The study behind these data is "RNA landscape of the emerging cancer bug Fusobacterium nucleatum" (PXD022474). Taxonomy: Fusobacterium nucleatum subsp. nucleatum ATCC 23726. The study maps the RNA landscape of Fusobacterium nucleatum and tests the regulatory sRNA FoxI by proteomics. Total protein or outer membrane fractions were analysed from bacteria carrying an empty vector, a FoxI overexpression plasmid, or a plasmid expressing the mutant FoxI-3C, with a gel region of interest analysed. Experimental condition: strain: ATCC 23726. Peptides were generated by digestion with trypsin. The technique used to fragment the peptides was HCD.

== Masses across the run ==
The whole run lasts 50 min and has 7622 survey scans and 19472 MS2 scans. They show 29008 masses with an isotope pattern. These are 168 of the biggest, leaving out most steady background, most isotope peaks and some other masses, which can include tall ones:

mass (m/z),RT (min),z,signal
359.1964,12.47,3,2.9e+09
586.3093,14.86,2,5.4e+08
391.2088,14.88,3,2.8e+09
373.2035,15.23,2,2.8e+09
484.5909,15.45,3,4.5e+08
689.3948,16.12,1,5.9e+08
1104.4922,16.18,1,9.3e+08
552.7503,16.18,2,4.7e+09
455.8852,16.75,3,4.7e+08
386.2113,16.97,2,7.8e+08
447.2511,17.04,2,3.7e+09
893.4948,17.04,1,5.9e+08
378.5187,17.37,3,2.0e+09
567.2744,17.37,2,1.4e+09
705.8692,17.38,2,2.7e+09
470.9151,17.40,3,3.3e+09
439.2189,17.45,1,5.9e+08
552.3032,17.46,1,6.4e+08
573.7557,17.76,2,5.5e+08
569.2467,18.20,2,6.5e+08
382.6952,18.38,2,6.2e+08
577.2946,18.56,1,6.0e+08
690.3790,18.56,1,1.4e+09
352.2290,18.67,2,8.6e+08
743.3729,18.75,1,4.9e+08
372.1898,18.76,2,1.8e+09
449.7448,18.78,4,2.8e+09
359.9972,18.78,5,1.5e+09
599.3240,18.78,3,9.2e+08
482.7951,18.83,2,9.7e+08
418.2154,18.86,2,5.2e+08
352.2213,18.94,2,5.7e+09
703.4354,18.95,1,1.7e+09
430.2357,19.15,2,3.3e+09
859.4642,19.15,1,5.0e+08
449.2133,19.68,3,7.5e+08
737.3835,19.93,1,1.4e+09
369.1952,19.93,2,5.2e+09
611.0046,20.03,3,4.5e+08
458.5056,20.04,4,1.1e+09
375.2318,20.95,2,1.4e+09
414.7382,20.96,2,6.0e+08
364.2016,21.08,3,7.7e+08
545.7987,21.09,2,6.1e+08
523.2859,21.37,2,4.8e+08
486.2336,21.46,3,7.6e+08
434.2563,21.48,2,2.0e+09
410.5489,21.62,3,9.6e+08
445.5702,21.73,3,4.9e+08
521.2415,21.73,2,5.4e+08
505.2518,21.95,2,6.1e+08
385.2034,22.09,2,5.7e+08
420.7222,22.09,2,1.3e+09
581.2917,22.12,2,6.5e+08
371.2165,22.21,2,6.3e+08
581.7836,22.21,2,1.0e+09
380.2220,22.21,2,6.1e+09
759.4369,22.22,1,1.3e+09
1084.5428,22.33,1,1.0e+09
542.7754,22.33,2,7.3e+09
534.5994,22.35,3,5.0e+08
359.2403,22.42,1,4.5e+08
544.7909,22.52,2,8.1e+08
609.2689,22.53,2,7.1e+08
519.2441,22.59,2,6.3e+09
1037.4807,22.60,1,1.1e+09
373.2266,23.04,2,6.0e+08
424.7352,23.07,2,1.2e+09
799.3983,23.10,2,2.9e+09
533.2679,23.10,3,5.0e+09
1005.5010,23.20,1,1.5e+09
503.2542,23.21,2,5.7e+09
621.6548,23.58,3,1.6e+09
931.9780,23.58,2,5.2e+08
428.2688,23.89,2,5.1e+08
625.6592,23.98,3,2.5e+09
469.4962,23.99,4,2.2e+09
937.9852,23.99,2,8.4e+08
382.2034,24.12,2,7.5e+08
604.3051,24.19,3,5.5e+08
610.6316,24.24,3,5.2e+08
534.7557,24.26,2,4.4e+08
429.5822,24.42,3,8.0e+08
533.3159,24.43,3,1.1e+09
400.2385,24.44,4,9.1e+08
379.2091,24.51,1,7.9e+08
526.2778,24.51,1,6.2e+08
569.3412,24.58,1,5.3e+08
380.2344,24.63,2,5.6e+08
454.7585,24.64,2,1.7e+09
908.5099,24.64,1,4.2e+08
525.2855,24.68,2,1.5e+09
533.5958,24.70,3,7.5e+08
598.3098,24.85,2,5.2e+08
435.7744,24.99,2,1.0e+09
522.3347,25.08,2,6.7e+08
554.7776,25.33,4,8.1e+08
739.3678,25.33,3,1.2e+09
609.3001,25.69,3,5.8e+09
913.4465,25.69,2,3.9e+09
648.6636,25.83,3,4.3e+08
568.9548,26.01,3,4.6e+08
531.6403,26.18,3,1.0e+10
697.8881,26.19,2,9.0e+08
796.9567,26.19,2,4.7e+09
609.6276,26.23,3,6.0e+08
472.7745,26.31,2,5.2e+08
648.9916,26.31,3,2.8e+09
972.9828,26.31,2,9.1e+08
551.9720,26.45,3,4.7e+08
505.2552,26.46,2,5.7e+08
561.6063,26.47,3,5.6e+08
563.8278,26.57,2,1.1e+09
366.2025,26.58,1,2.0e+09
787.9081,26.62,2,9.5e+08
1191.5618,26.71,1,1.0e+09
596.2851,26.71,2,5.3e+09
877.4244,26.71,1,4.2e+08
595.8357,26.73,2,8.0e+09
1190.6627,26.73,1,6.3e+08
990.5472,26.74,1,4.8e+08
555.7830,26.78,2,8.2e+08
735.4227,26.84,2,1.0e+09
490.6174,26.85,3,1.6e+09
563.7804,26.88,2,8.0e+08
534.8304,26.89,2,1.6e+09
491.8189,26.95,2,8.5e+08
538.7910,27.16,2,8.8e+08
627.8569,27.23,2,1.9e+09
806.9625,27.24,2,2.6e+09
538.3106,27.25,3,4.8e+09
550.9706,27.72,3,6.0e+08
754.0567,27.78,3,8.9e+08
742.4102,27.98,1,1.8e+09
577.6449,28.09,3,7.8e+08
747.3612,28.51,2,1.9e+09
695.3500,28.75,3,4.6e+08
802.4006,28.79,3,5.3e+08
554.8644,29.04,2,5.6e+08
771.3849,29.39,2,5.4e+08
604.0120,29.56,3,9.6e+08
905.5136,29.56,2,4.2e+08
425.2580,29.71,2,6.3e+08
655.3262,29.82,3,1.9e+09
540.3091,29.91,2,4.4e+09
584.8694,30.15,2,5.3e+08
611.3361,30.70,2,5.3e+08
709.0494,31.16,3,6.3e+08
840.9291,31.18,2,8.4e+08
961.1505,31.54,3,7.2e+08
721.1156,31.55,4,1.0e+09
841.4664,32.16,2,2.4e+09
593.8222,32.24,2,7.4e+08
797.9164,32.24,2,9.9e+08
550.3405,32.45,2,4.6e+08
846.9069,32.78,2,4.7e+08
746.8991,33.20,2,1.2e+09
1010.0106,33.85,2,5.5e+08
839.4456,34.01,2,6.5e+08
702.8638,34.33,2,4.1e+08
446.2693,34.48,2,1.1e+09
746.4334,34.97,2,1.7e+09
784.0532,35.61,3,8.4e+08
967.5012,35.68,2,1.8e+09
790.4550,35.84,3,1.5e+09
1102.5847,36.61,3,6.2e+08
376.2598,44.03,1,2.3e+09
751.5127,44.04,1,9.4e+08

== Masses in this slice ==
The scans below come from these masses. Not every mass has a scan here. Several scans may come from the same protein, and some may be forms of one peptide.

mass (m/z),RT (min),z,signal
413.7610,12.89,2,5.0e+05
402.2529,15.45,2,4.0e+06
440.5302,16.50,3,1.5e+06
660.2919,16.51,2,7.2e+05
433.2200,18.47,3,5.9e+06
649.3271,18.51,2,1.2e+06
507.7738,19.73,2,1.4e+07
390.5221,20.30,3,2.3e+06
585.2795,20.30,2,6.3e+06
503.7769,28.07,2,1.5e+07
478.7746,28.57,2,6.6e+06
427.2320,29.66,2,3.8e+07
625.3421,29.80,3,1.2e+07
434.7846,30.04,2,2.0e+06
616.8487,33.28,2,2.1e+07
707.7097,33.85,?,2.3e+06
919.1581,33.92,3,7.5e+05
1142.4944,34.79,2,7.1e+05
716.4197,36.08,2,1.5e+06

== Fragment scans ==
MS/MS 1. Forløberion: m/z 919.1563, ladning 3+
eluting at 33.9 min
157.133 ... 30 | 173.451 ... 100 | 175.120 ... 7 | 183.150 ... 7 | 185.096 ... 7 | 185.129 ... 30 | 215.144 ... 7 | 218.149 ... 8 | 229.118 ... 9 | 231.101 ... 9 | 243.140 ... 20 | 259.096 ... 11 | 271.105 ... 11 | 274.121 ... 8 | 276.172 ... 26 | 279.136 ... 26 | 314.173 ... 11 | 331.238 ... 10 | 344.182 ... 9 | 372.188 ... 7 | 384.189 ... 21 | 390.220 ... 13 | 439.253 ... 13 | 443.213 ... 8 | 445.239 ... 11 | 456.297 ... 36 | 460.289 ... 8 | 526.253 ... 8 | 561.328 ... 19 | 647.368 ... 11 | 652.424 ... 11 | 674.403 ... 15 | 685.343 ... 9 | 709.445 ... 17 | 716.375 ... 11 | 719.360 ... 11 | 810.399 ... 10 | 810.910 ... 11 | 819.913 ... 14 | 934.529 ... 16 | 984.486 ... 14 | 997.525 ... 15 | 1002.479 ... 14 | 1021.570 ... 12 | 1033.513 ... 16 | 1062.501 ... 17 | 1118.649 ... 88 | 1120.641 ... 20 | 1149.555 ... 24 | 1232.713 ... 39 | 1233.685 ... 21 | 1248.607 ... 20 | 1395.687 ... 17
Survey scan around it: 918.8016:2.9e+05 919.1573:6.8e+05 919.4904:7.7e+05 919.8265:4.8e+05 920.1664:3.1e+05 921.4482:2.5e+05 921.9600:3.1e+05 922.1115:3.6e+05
Candidates, best first:
1. ALEESKGGETFVFKNPSFLITELAK: 99%
Source protein: UDP-N-acetylglucosamine 4,6-dehydratase (pseB, D5RFG3)
Fragment assignments:
218.15  y2
331.24  y3
561.33  y5
674.40  y6
1118.65  y10
1232.71  y11
185.13  b2
314.17  b3
443.21  b4
1002.48  b10
1149.56  b11
1248.61  b12
1395.69  b13
810.40  b15-18(2+)
810.91  b15-17(2+)
157.13  a2
344.18  internal-ITE
372.19  internal-KGGE

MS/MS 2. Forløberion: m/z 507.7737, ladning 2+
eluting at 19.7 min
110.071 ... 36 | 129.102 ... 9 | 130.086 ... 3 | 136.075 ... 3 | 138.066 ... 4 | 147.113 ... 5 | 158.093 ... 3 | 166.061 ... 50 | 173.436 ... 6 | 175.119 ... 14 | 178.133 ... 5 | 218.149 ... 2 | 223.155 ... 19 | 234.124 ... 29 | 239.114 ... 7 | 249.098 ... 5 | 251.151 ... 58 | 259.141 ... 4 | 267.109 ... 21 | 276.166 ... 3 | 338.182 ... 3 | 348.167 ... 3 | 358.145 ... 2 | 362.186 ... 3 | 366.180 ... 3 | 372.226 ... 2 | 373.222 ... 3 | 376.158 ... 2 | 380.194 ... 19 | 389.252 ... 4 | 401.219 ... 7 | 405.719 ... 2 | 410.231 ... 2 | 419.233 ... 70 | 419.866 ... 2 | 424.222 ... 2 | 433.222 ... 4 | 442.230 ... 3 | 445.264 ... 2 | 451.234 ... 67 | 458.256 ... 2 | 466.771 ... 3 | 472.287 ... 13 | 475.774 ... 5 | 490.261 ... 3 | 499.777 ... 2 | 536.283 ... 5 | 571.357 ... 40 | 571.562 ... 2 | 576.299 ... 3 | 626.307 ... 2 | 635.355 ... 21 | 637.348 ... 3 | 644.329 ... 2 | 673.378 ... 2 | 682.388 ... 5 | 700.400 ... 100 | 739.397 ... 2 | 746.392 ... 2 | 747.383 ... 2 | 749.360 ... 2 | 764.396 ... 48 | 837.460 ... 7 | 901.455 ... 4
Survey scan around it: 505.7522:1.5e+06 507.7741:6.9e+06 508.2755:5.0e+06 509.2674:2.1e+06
Candidates, best first:
1. IHEVM[Oxidation]ITR: 99%
Source protein: UDP-N-acetylglucosamine 4,6-dehydratase (pseB, D5RFG3)
Fragment assignments:
175.12  y1
276.17  y2
389.25  y3
536.28  y4
635.36  y5
764.40  y6
901.46  y7
451.23  y7(2+)
251.15  b2
380.19  b3
158.09  y1-17
259.14  y2-17
372.23  y3-17
472.29  y4-64
571.36  y5-64
700.40  y6-64
746.39  y6-18
837.46  y7-64
419.23  y7-64(2+)
442.23  y7-18(2+)
362.19  b3-18
223.16  a2
475.77  precursor-64(2+)
239.11  internal-HE-28
249.10  internal-HE-18
267.11  internal-HE
348.17  internal-HEV-18
366.18  internal-HEV
110.07  imm. H

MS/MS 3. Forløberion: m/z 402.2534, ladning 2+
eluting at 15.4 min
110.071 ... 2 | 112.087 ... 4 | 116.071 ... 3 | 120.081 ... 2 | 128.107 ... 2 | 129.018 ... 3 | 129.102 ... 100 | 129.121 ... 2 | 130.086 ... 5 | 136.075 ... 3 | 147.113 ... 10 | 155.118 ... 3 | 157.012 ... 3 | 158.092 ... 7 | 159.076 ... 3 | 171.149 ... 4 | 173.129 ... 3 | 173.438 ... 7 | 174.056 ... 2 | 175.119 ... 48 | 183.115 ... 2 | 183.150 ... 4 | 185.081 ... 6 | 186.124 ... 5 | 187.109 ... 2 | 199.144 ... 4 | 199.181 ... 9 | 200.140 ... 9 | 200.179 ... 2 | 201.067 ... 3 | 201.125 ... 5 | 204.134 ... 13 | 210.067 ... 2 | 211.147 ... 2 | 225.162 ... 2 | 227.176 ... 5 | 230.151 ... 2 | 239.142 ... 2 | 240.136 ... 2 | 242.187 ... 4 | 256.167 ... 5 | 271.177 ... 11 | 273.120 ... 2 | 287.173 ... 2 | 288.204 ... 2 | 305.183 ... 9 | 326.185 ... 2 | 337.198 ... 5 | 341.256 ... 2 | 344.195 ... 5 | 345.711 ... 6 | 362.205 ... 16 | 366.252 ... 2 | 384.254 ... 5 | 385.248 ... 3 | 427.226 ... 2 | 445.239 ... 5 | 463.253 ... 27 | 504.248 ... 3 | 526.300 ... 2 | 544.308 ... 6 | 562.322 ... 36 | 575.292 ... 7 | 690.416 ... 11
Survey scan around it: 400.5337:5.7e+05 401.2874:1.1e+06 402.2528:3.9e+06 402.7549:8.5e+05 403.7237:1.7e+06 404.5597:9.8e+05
Candidates, best first:
1. IKVTGTGK: 99%
Source protein: Large ribosomal subunit protein bL35 (rpmI, Q8RGH1)
Fragment assignments:
147.11  y1
204.13  y2
305.18  y3
362.21  y4
463.25  y5
562.32  y6
690.42  y7
345.71  y7(2+)
242.19  b2
341.26  b3
129.10  y1-18
130.09  y1-17
186.12  y2-18
187.11  y2-17
287.17  y3-18
344.20  y4-18
445.24  y5-18
544.31  y6-18
337.20  y7-17(2+)
225.16  b2-17

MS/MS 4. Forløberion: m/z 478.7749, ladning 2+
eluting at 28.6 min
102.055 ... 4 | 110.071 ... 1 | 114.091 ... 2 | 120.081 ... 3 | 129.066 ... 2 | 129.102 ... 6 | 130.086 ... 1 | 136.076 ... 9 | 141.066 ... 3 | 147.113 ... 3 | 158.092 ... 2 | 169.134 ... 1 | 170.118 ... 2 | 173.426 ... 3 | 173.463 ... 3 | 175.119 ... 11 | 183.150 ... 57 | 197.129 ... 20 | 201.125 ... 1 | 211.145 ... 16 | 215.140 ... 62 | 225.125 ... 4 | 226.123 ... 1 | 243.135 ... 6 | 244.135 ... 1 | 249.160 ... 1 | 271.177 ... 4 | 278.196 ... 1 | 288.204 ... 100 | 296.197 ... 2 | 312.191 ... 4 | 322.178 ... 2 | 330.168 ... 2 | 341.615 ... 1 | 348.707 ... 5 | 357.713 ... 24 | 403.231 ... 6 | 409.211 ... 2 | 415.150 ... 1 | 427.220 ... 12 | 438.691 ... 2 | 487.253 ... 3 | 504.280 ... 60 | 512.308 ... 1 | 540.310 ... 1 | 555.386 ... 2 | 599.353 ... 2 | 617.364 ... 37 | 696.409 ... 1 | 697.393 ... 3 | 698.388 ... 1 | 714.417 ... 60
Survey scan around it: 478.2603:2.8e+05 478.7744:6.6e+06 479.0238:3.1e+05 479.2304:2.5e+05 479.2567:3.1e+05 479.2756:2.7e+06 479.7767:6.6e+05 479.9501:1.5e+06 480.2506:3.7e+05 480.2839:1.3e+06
Candidates, best first:
1. ELPITDLR: 99%
Source protein: UDP-N-acetylglucosamine 4,6-dehydratase (pseB, D5RFG3)
Fragment assignments:
175.12  y1
288.20  y2
403.23  y3
504.28  y4
617.36  y5
714.42  y6
357.71  y6(2+)
243.14  b2
158.09  y1-17
271.18  y2-17
487.25  y4-17
599.35  y5-18
696.41  y6-18
697.39  y6-17
348.71  y6-18(2+)
225.13  b2-18
322.18  b3-18
102.06  a1
215.14  a2
312.19  a3
183.15  internal-LP-28
211.15  internal-LP
330.17  internal-ITD
427.22  internal-PITD

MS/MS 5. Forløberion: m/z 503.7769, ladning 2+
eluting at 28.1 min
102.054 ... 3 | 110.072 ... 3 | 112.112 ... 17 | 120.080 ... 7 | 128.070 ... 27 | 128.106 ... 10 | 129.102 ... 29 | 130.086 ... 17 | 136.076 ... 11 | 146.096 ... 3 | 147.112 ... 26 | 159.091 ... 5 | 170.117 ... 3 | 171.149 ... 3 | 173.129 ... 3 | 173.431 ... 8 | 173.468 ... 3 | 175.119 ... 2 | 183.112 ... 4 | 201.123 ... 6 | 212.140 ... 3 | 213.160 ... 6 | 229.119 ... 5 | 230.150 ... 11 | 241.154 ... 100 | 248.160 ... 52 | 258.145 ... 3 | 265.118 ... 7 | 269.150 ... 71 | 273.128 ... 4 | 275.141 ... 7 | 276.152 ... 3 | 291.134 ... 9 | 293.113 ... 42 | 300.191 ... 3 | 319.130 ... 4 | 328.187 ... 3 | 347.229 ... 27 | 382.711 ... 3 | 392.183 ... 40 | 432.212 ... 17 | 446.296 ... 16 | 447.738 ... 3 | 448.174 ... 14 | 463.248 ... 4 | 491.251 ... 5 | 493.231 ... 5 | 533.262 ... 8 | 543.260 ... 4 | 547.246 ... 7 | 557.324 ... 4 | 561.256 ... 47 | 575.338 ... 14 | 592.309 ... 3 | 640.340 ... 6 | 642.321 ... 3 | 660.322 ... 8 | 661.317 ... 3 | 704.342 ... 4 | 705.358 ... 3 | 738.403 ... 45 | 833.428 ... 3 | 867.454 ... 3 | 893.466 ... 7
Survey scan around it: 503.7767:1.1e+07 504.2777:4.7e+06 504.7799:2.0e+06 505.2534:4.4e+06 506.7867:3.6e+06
Candidates, best first: unknown

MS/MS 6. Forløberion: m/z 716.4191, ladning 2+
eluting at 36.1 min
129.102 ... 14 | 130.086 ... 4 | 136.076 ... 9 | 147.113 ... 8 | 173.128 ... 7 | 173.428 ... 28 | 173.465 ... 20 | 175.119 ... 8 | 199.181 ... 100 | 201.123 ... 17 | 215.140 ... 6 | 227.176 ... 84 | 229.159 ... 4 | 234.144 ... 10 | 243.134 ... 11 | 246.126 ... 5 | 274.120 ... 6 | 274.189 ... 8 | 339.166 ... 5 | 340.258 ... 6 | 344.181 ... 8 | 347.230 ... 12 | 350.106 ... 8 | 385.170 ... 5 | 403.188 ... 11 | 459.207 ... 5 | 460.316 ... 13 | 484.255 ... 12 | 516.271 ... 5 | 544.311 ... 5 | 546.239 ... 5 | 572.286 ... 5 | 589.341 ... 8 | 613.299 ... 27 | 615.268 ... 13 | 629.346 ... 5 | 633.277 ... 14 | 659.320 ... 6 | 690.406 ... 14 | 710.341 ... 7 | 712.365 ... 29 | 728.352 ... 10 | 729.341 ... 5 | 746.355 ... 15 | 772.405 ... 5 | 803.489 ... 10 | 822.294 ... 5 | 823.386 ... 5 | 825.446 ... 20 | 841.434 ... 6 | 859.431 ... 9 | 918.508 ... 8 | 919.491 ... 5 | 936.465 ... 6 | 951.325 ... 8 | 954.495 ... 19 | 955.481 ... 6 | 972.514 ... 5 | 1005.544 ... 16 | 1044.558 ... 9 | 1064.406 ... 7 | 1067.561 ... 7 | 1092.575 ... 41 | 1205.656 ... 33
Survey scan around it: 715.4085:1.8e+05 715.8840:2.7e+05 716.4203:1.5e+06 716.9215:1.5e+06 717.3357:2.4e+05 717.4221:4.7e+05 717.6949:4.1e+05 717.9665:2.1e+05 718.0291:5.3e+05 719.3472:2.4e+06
Candidates, best first:
1. ILLSSDITEILSK: 99%
Source protein: Creatinase (HMPREF0397_1178, D5RD93)
Fragment assignments:
147.11  y1
234.14  y2
347.23  y3
460.32  y4
690.41  y6
803.49  y7
918.51  y8
1005.54  y9
1092.58  y10
1205.66  y11
227.18  b2
340.26  b3
629.35  b6
972.51  b9
129.10  y1-18
130.09  y1-17
199.18  a2
173.13  internal-LS-28
201.12  internal-LS
215.14  internal-IT
243.13  internal-EI
344.18  internal-ITE
459.21  internal-DITE

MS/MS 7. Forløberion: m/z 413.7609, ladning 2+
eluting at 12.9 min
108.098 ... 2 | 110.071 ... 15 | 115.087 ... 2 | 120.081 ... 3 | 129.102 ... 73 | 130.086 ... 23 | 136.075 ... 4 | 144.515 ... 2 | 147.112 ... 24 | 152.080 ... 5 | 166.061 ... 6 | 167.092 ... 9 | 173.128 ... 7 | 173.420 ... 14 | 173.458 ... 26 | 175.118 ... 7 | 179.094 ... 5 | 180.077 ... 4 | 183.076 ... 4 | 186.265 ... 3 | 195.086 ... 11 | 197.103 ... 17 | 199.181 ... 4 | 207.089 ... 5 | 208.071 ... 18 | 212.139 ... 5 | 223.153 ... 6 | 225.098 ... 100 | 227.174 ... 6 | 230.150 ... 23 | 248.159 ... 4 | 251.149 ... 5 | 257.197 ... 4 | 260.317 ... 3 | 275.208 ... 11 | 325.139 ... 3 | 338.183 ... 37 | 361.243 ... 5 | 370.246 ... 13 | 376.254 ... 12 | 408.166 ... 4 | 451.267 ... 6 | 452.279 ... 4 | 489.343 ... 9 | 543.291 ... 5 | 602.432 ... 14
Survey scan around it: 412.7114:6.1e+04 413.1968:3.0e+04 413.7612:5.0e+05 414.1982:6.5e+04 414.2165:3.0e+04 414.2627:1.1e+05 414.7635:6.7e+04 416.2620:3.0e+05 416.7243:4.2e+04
Candidates, best first:
1. SHILTKK: 99%
Source protein: Large ribosomal subunit protein bL35 (rpmI, Q8RGH1)
Fragment assignments:
147.11  y1
275.21  y2
376.25  y3
489.34  y4
602.43  y5
370.25  y6(2+)
225.10  b2
338.18  b3
451.27  b4
129.10  y1-18
130.09  y1-17
257.20  y2-18
361.24  y6-18(2+)
207.09  b2-18
197.10  a2
199.18  internal-IL-28
212.14  internal-TK-18
227.17  internal-IL
230.15  internal-TK
251.15  internal-HI
110.07  imm. H

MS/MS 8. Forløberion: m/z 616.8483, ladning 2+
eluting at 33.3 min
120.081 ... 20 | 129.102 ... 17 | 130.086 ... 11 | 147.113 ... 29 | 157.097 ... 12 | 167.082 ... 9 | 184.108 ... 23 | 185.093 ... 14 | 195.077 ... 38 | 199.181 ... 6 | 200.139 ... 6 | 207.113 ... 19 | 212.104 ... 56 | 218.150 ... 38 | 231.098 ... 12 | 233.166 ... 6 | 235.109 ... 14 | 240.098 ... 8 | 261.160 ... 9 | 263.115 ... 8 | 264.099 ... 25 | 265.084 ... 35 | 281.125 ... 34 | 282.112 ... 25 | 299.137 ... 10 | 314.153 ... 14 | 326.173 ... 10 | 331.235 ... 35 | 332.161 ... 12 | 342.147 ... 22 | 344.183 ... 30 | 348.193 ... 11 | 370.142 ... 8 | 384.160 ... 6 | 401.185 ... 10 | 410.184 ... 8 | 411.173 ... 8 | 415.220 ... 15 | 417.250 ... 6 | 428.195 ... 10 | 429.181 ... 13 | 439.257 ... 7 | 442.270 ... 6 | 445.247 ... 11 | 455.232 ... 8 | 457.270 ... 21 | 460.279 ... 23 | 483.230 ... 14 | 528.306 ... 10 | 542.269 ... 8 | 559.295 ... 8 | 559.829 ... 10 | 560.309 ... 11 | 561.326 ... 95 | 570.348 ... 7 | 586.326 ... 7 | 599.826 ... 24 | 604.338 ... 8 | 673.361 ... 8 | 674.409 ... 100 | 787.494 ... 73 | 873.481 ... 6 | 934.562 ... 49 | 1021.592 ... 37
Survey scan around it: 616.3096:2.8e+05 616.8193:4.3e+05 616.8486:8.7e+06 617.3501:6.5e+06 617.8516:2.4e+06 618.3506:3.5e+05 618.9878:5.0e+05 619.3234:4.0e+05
Against scan 1, the neutral mass is about 1522.77 Da lighter. The peaks in common include that scan's y2, y3, y5 and y6.
Candidates, best first:
1. NPSFLITELAK: 99%
Source protein: UDP-N-acetylglucosamine 4,6-dehydratase (pseB, D5RFG3)
Fragment assignments:
147.11  y1
218.15  y2
331.24  y3
460.28  y4
561.33  y5
674.41  y6
787.49  y7
934.56  y8
1021.59  y9
559.83  y10(2+)
212.10  b2
299.14  b3
559.30  b5
129.10  y1-18
130.09  y1-17
200.14  y2-18
442.27  y4-18
195.08  b2-17
281.13  b3-18
282.11  b3-17
428.20  b4-18
429.18  b4-17
184.11  a2
157.10  internal-PS-28
167.08  internal-PS-18
185.09  internal-PS
207.11  internal-SF-28
231.10  internal-TE
233.17  internal-FL-28
235.11  internal-SF
261.16  internal-FL
314.15  internal-PSF-18
326.17  internal-ITE-18
332.16  internal-PSF
344.18  internal-ITE
348.19  internal-SFL
415.22  internal-TELA
445.25  internal-PSFL
457.27  internal-LITE
120.08  imm. F

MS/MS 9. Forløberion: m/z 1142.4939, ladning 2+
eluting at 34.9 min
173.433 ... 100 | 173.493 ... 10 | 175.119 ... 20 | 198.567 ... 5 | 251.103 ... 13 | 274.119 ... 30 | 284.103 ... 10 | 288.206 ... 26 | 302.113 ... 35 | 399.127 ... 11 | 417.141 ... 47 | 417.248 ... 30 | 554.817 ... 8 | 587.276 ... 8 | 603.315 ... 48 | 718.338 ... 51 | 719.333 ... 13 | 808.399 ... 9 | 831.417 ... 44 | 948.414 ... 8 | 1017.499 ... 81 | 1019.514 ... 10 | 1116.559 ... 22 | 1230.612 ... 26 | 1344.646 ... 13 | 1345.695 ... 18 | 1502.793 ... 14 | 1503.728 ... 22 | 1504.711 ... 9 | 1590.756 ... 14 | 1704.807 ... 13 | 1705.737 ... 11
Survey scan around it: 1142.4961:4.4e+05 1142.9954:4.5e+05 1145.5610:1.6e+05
Candidates, best first:
1. DWDYNSGTN[Deamidated]NVWLDADELR: 45%
2. DWDYN[Deamidated]SGTNNVWLDADELR: 10%
The fragments leave the site open.
Source protein: UDP-N-acetylglucosamine 4,6-dehydratase (pseB, D5RFG3), if the peptide is right
Fragment assignments for the first candidate:
175.12  y1
288.21  y2
417.25  y3
603.32  y5
718.34  y6
831.42  y7
1017.50  y8
1116.56  y9
1230.61  y10
1503.73  y13
1590.76  y14
1704.81  y15
302.11  b2
417.14  b3
284.10  b2-18
399.13  b3-18
274.12  a2

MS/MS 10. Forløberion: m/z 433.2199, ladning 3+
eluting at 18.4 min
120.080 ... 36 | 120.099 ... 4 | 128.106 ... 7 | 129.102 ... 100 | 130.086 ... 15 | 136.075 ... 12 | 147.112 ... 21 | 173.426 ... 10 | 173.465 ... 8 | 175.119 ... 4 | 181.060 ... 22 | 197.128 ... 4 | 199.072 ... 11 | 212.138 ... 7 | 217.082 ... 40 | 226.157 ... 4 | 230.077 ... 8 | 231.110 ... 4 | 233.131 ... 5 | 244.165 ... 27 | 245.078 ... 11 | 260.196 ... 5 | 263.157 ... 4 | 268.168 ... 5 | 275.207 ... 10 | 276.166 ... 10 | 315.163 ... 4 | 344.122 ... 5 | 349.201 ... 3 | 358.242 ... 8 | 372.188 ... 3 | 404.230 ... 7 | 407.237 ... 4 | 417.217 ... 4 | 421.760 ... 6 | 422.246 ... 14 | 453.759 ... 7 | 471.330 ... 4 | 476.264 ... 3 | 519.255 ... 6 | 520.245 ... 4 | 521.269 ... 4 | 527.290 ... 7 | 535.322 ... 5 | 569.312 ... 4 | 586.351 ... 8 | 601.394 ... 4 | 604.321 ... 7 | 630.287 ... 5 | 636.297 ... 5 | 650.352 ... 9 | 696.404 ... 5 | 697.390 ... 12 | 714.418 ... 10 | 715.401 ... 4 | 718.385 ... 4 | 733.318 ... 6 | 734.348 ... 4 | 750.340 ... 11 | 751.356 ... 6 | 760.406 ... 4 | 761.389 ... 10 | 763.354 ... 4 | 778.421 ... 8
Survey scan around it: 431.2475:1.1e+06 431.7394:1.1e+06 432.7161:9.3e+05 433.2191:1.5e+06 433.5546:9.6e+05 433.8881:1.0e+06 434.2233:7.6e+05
Candidates, best first:
1. DEFKQDLM[Oxidation]KK: 99%
Source protein: UDP-N-acetylglucosamine 4,6-dehydratase (pseB, D5RFG3)
Fragment assignments:
147.11  y1
275.21  y2
422.25  y3
535.32  y4
268.17  y4(2+)
650.35  y5
778.42  y6
453.76  y7(2+)
527.29  y8(2+)
245.08  b2
520.25  b4
129.10  y1-18
130.09  y1-17
471.33  y4-64
714.42  y6-64
760.41  y6-18
761.39  y6-17
421.76  y7-64(2+)
630.29  b5-18
217.08  a2
372.19  internal-KQD
404.23  internal-FKQ
519.26  internal-FKQD
120.08  imm. F

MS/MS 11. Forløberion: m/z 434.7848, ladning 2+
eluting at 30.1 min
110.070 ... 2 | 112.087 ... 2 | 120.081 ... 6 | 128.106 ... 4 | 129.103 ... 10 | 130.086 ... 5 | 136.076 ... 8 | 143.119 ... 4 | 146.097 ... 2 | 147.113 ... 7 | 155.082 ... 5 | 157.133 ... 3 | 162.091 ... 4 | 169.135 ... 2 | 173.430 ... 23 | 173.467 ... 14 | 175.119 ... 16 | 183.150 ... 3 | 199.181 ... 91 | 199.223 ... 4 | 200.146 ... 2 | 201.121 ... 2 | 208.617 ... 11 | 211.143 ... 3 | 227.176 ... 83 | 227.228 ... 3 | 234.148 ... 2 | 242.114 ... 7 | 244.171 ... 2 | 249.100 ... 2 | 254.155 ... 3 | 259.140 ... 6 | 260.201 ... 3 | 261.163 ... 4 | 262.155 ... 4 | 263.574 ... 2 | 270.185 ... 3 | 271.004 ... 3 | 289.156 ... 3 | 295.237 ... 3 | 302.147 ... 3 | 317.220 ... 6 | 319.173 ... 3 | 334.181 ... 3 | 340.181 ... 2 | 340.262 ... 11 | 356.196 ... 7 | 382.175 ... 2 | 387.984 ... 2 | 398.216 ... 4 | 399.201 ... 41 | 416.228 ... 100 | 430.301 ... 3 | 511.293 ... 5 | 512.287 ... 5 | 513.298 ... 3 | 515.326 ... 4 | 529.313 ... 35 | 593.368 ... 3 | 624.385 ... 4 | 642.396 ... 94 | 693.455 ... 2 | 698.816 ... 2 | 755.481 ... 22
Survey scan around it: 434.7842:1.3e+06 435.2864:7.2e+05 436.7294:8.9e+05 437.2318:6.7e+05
Candidates, best first:
1. ILLLPGSR: 99%
Source protein: Lipid-A-disaccharide synthase (lpxB, D5RAK6)
Fragment assignments:
175.12  y1
262.16  y2
319.17  y3
416.23  y4
208.62  y4(2+)
529.31  y5
642.40  y6
755.48  y7
227.18  b2
340.26  b3
302.15  y3-17
398.22  y4-18
399.20  y4-17
512.29  y5-17
624.39  y6-18
199.18  a2
155.08  internal-PG
183.15  internal-LP-28
211.14  internal-LP
242.11  internal-PGS
112.09  imm. R-17

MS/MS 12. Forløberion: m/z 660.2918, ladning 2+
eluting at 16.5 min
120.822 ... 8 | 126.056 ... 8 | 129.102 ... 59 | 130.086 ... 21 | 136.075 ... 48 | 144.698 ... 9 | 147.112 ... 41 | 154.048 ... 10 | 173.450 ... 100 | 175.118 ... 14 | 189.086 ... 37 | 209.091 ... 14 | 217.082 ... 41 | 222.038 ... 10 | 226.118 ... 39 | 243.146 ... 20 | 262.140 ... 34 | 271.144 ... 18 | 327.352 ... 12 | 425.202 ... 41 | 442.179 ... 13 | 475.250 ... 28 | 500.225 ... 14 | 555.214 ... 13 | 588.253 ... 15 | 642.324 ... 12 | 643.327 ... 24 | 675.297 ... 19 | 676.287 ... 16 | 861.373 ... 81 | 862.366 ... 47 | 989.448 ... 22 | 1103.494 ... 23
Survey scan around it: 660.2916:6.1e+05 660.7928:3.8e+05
Candidates, best first:
1. SENKGESYYDK: 99%
Source protein: Lipoprotein (HMPREF0397_1166, D5RD81)
Fragment assignments:
147.11  y1
262.14  y2
425.20  y3
675.30  y5
989.45  y8
1103.49  y9
217.08  b2
129.10  y1-18
130.09  y1-17
189.09  a2
243.15  internal-NK
136.08  imm. Y

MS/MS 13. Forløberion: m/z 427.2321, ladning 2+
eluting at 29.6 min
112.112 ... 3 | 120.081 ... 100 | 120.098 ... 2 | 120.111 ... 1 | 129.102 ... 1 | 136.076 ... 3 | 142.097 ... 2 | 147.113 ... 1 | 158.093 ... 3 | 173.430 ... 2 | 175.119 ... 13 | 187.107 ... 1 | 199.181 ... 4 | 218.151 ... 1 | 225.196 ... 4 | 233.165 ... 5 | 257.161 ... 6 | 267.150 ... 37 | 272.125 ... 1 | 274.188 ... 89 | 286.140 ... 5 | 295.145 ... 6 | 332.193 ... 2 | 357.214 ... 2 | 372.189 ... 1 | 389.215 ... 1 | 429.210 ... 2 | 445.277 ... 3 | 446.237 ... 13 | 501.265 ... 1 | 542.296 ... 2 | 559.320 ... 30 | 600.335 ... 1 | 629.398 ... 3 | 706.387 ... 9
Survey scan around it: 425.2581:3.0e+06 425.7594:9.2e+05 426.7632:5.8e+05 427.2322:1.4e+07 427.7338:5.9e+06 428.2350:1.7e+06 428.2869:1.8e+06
Candidates, best first:
1. FFIGDVR: 99%
Source protein: UDP-N-acetylglucosamine 4,6-dehydratase (pseB, D5RFG3)
Fragment assignments:
175.12  y1
274.19  y2
389.22  y3
446.24  y4
559.32  y5
706.39  y6
295.15  b2
158.09  y1-17
257.16  y2-17
372.19  y3-17
429.21  y4-17
542.30  y5-17
267.15  a2
272.13  internal-GDV
286.14  internal-IGD
120.08  imm. F

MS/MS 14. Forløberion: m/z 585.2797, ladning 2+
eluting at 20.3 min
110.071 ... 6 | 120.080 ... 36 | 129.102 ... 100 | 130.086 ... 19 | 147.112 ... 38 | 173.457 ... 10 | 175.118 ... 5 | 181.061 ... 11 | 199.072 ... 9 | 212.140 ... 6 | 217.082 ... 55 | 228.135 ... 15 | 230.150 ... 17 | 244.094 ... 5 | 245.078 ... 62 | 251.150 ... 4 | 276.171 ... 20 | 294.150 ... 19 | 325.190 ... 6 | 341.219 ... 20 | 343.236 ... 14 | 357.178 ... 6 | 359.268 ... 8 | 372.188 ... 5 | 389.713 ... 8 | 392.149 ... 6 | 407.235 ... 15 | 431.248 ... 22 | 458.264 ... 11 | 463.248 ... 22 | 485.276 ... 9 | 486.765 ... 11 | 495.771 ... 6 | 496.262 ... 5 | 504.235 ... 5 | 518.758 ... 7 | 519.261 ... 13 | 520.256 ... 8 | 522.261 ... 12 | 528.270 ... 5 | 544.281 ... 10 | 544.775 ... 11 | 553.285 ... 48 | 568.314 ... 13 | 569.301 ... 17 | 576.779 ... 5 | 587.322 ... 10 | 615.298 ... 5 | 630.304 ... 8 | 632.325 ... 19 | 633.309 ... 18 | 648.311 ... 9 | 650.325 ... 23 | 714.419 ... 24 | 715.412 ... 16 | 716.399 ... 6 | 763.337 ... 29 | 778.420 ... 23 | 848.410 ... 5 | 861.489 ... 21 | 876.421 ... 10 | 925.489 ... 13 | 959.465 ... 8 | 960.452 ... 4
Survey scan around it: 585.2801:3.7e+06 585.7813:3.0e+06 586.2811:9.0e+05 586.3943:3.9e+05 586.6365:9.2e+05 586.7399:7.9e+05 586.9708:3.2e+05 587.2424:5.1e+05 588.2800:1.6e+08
Relative to scan 10, this peptide measures about 128.09 Da lighter. Recurring here: that scan's b2 and y1. Moved by the same mass: scan 10's b4 to 392.15 (b3 here), y3 to 294.15 (y2 here), y4 to 407.24 (y3 here), y5 to 522.26 (y4 here), y6 to 650.33 (y5 here).
Candidates, best first:
1. DEFKQDLM[Oxidation]K: 99%
Source protein: UDP-N-acetylglucosamine 4,6-dehydratase (pseB, D5RFG3)
Fragment assignments:
147.11  y1
294.15  y2
407.24  y3
522.26  y4
650.33  y5
778.42  y6
389.71  y6(2+)
925.49  y7
463.25  y7(2+)
245.08  b2
392.15  b3
648.31  b5
763.34  b6
876.42  b7
129.10  y1-18
130.09  y1-17
230.15  y2-64
343.24  y3-64
458.26  y4-64
714.42  y6-64
861.49  y7-64
431.25  y7-64(2+)
518.76  y8-18(2+)
519.26  y8-17(2+)
630.30  b5-18
217.08  a2
553.29  precursor-64(2+)
576.78  precursor-17(2+)
244.09  internal-QD
276.17  internal-FK
357.18  internal-QDL
372.19  internal-KQD
485.28  internal-KQDL
120.08  imm. F

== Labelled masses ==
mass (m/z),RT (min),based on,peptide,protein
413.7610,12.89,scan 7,SHILTKK,rpmI
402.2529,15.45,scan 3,IKVTGTGK,rpmI
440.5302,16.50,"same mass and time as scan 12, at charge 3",SENKGESYYDK,Lipoprotein (D5RD81)
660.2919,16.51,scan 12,SENKGESYYDK,Lipoprotein (D5RD81)
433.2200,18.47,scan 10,DEFKQDLM[Oxidation]KK,pseB
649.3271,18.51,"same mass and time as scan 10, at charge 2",DEFKQDLM[Oxidation]KK,pseB
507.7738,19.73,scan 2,IHEVM[Oxidation]ITR,pseB
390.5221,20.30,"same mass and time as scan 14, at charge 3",DEFKQDLM[Oxidation]K,pseB
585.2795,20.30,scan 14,DEFKQDLM[Oxidation]K,pseB
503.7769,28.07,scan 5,no label,-
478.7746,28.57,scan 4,ELPITDLR,pseB
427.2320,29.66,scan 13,FFIGDVR,pseB
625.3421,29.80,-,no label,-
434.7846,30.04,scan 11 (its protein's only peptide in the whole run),ILLLPGSR,lpxB (rests on one peptide)
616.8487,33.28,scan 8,NPSFLITELAK,pseB
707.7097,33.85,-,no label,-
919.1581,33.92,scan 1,ALEESKGGETFVFKNPSFLITELAK,pseB
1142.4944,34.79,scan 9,DWDYNSGTN[Deamidated]NVWLDADELR (only a guess),"pseB, if the peptide is right"
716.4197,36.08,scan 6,ILLSSDITEILSK,Creatinase (D5RD93)

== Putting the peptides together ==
- Scans 1, 2, 4, 8, 10, 13 and 14: 7 peptides of UDP-N-acetylglucosamine 4,6-dehydratase (pseB, D5RFG3). These scans cover residues 39-48, 64-70, 196-203, 221-245 and 264-271 of its 336 residues. Scan 9 may belong here too.
- Scans 3 and 7: 2 peptides of Large ribosomal subunit protein bL35 (rpmI, Q8RGH1). These scans cover residues 14-21 and 30-36 of its 68 residues.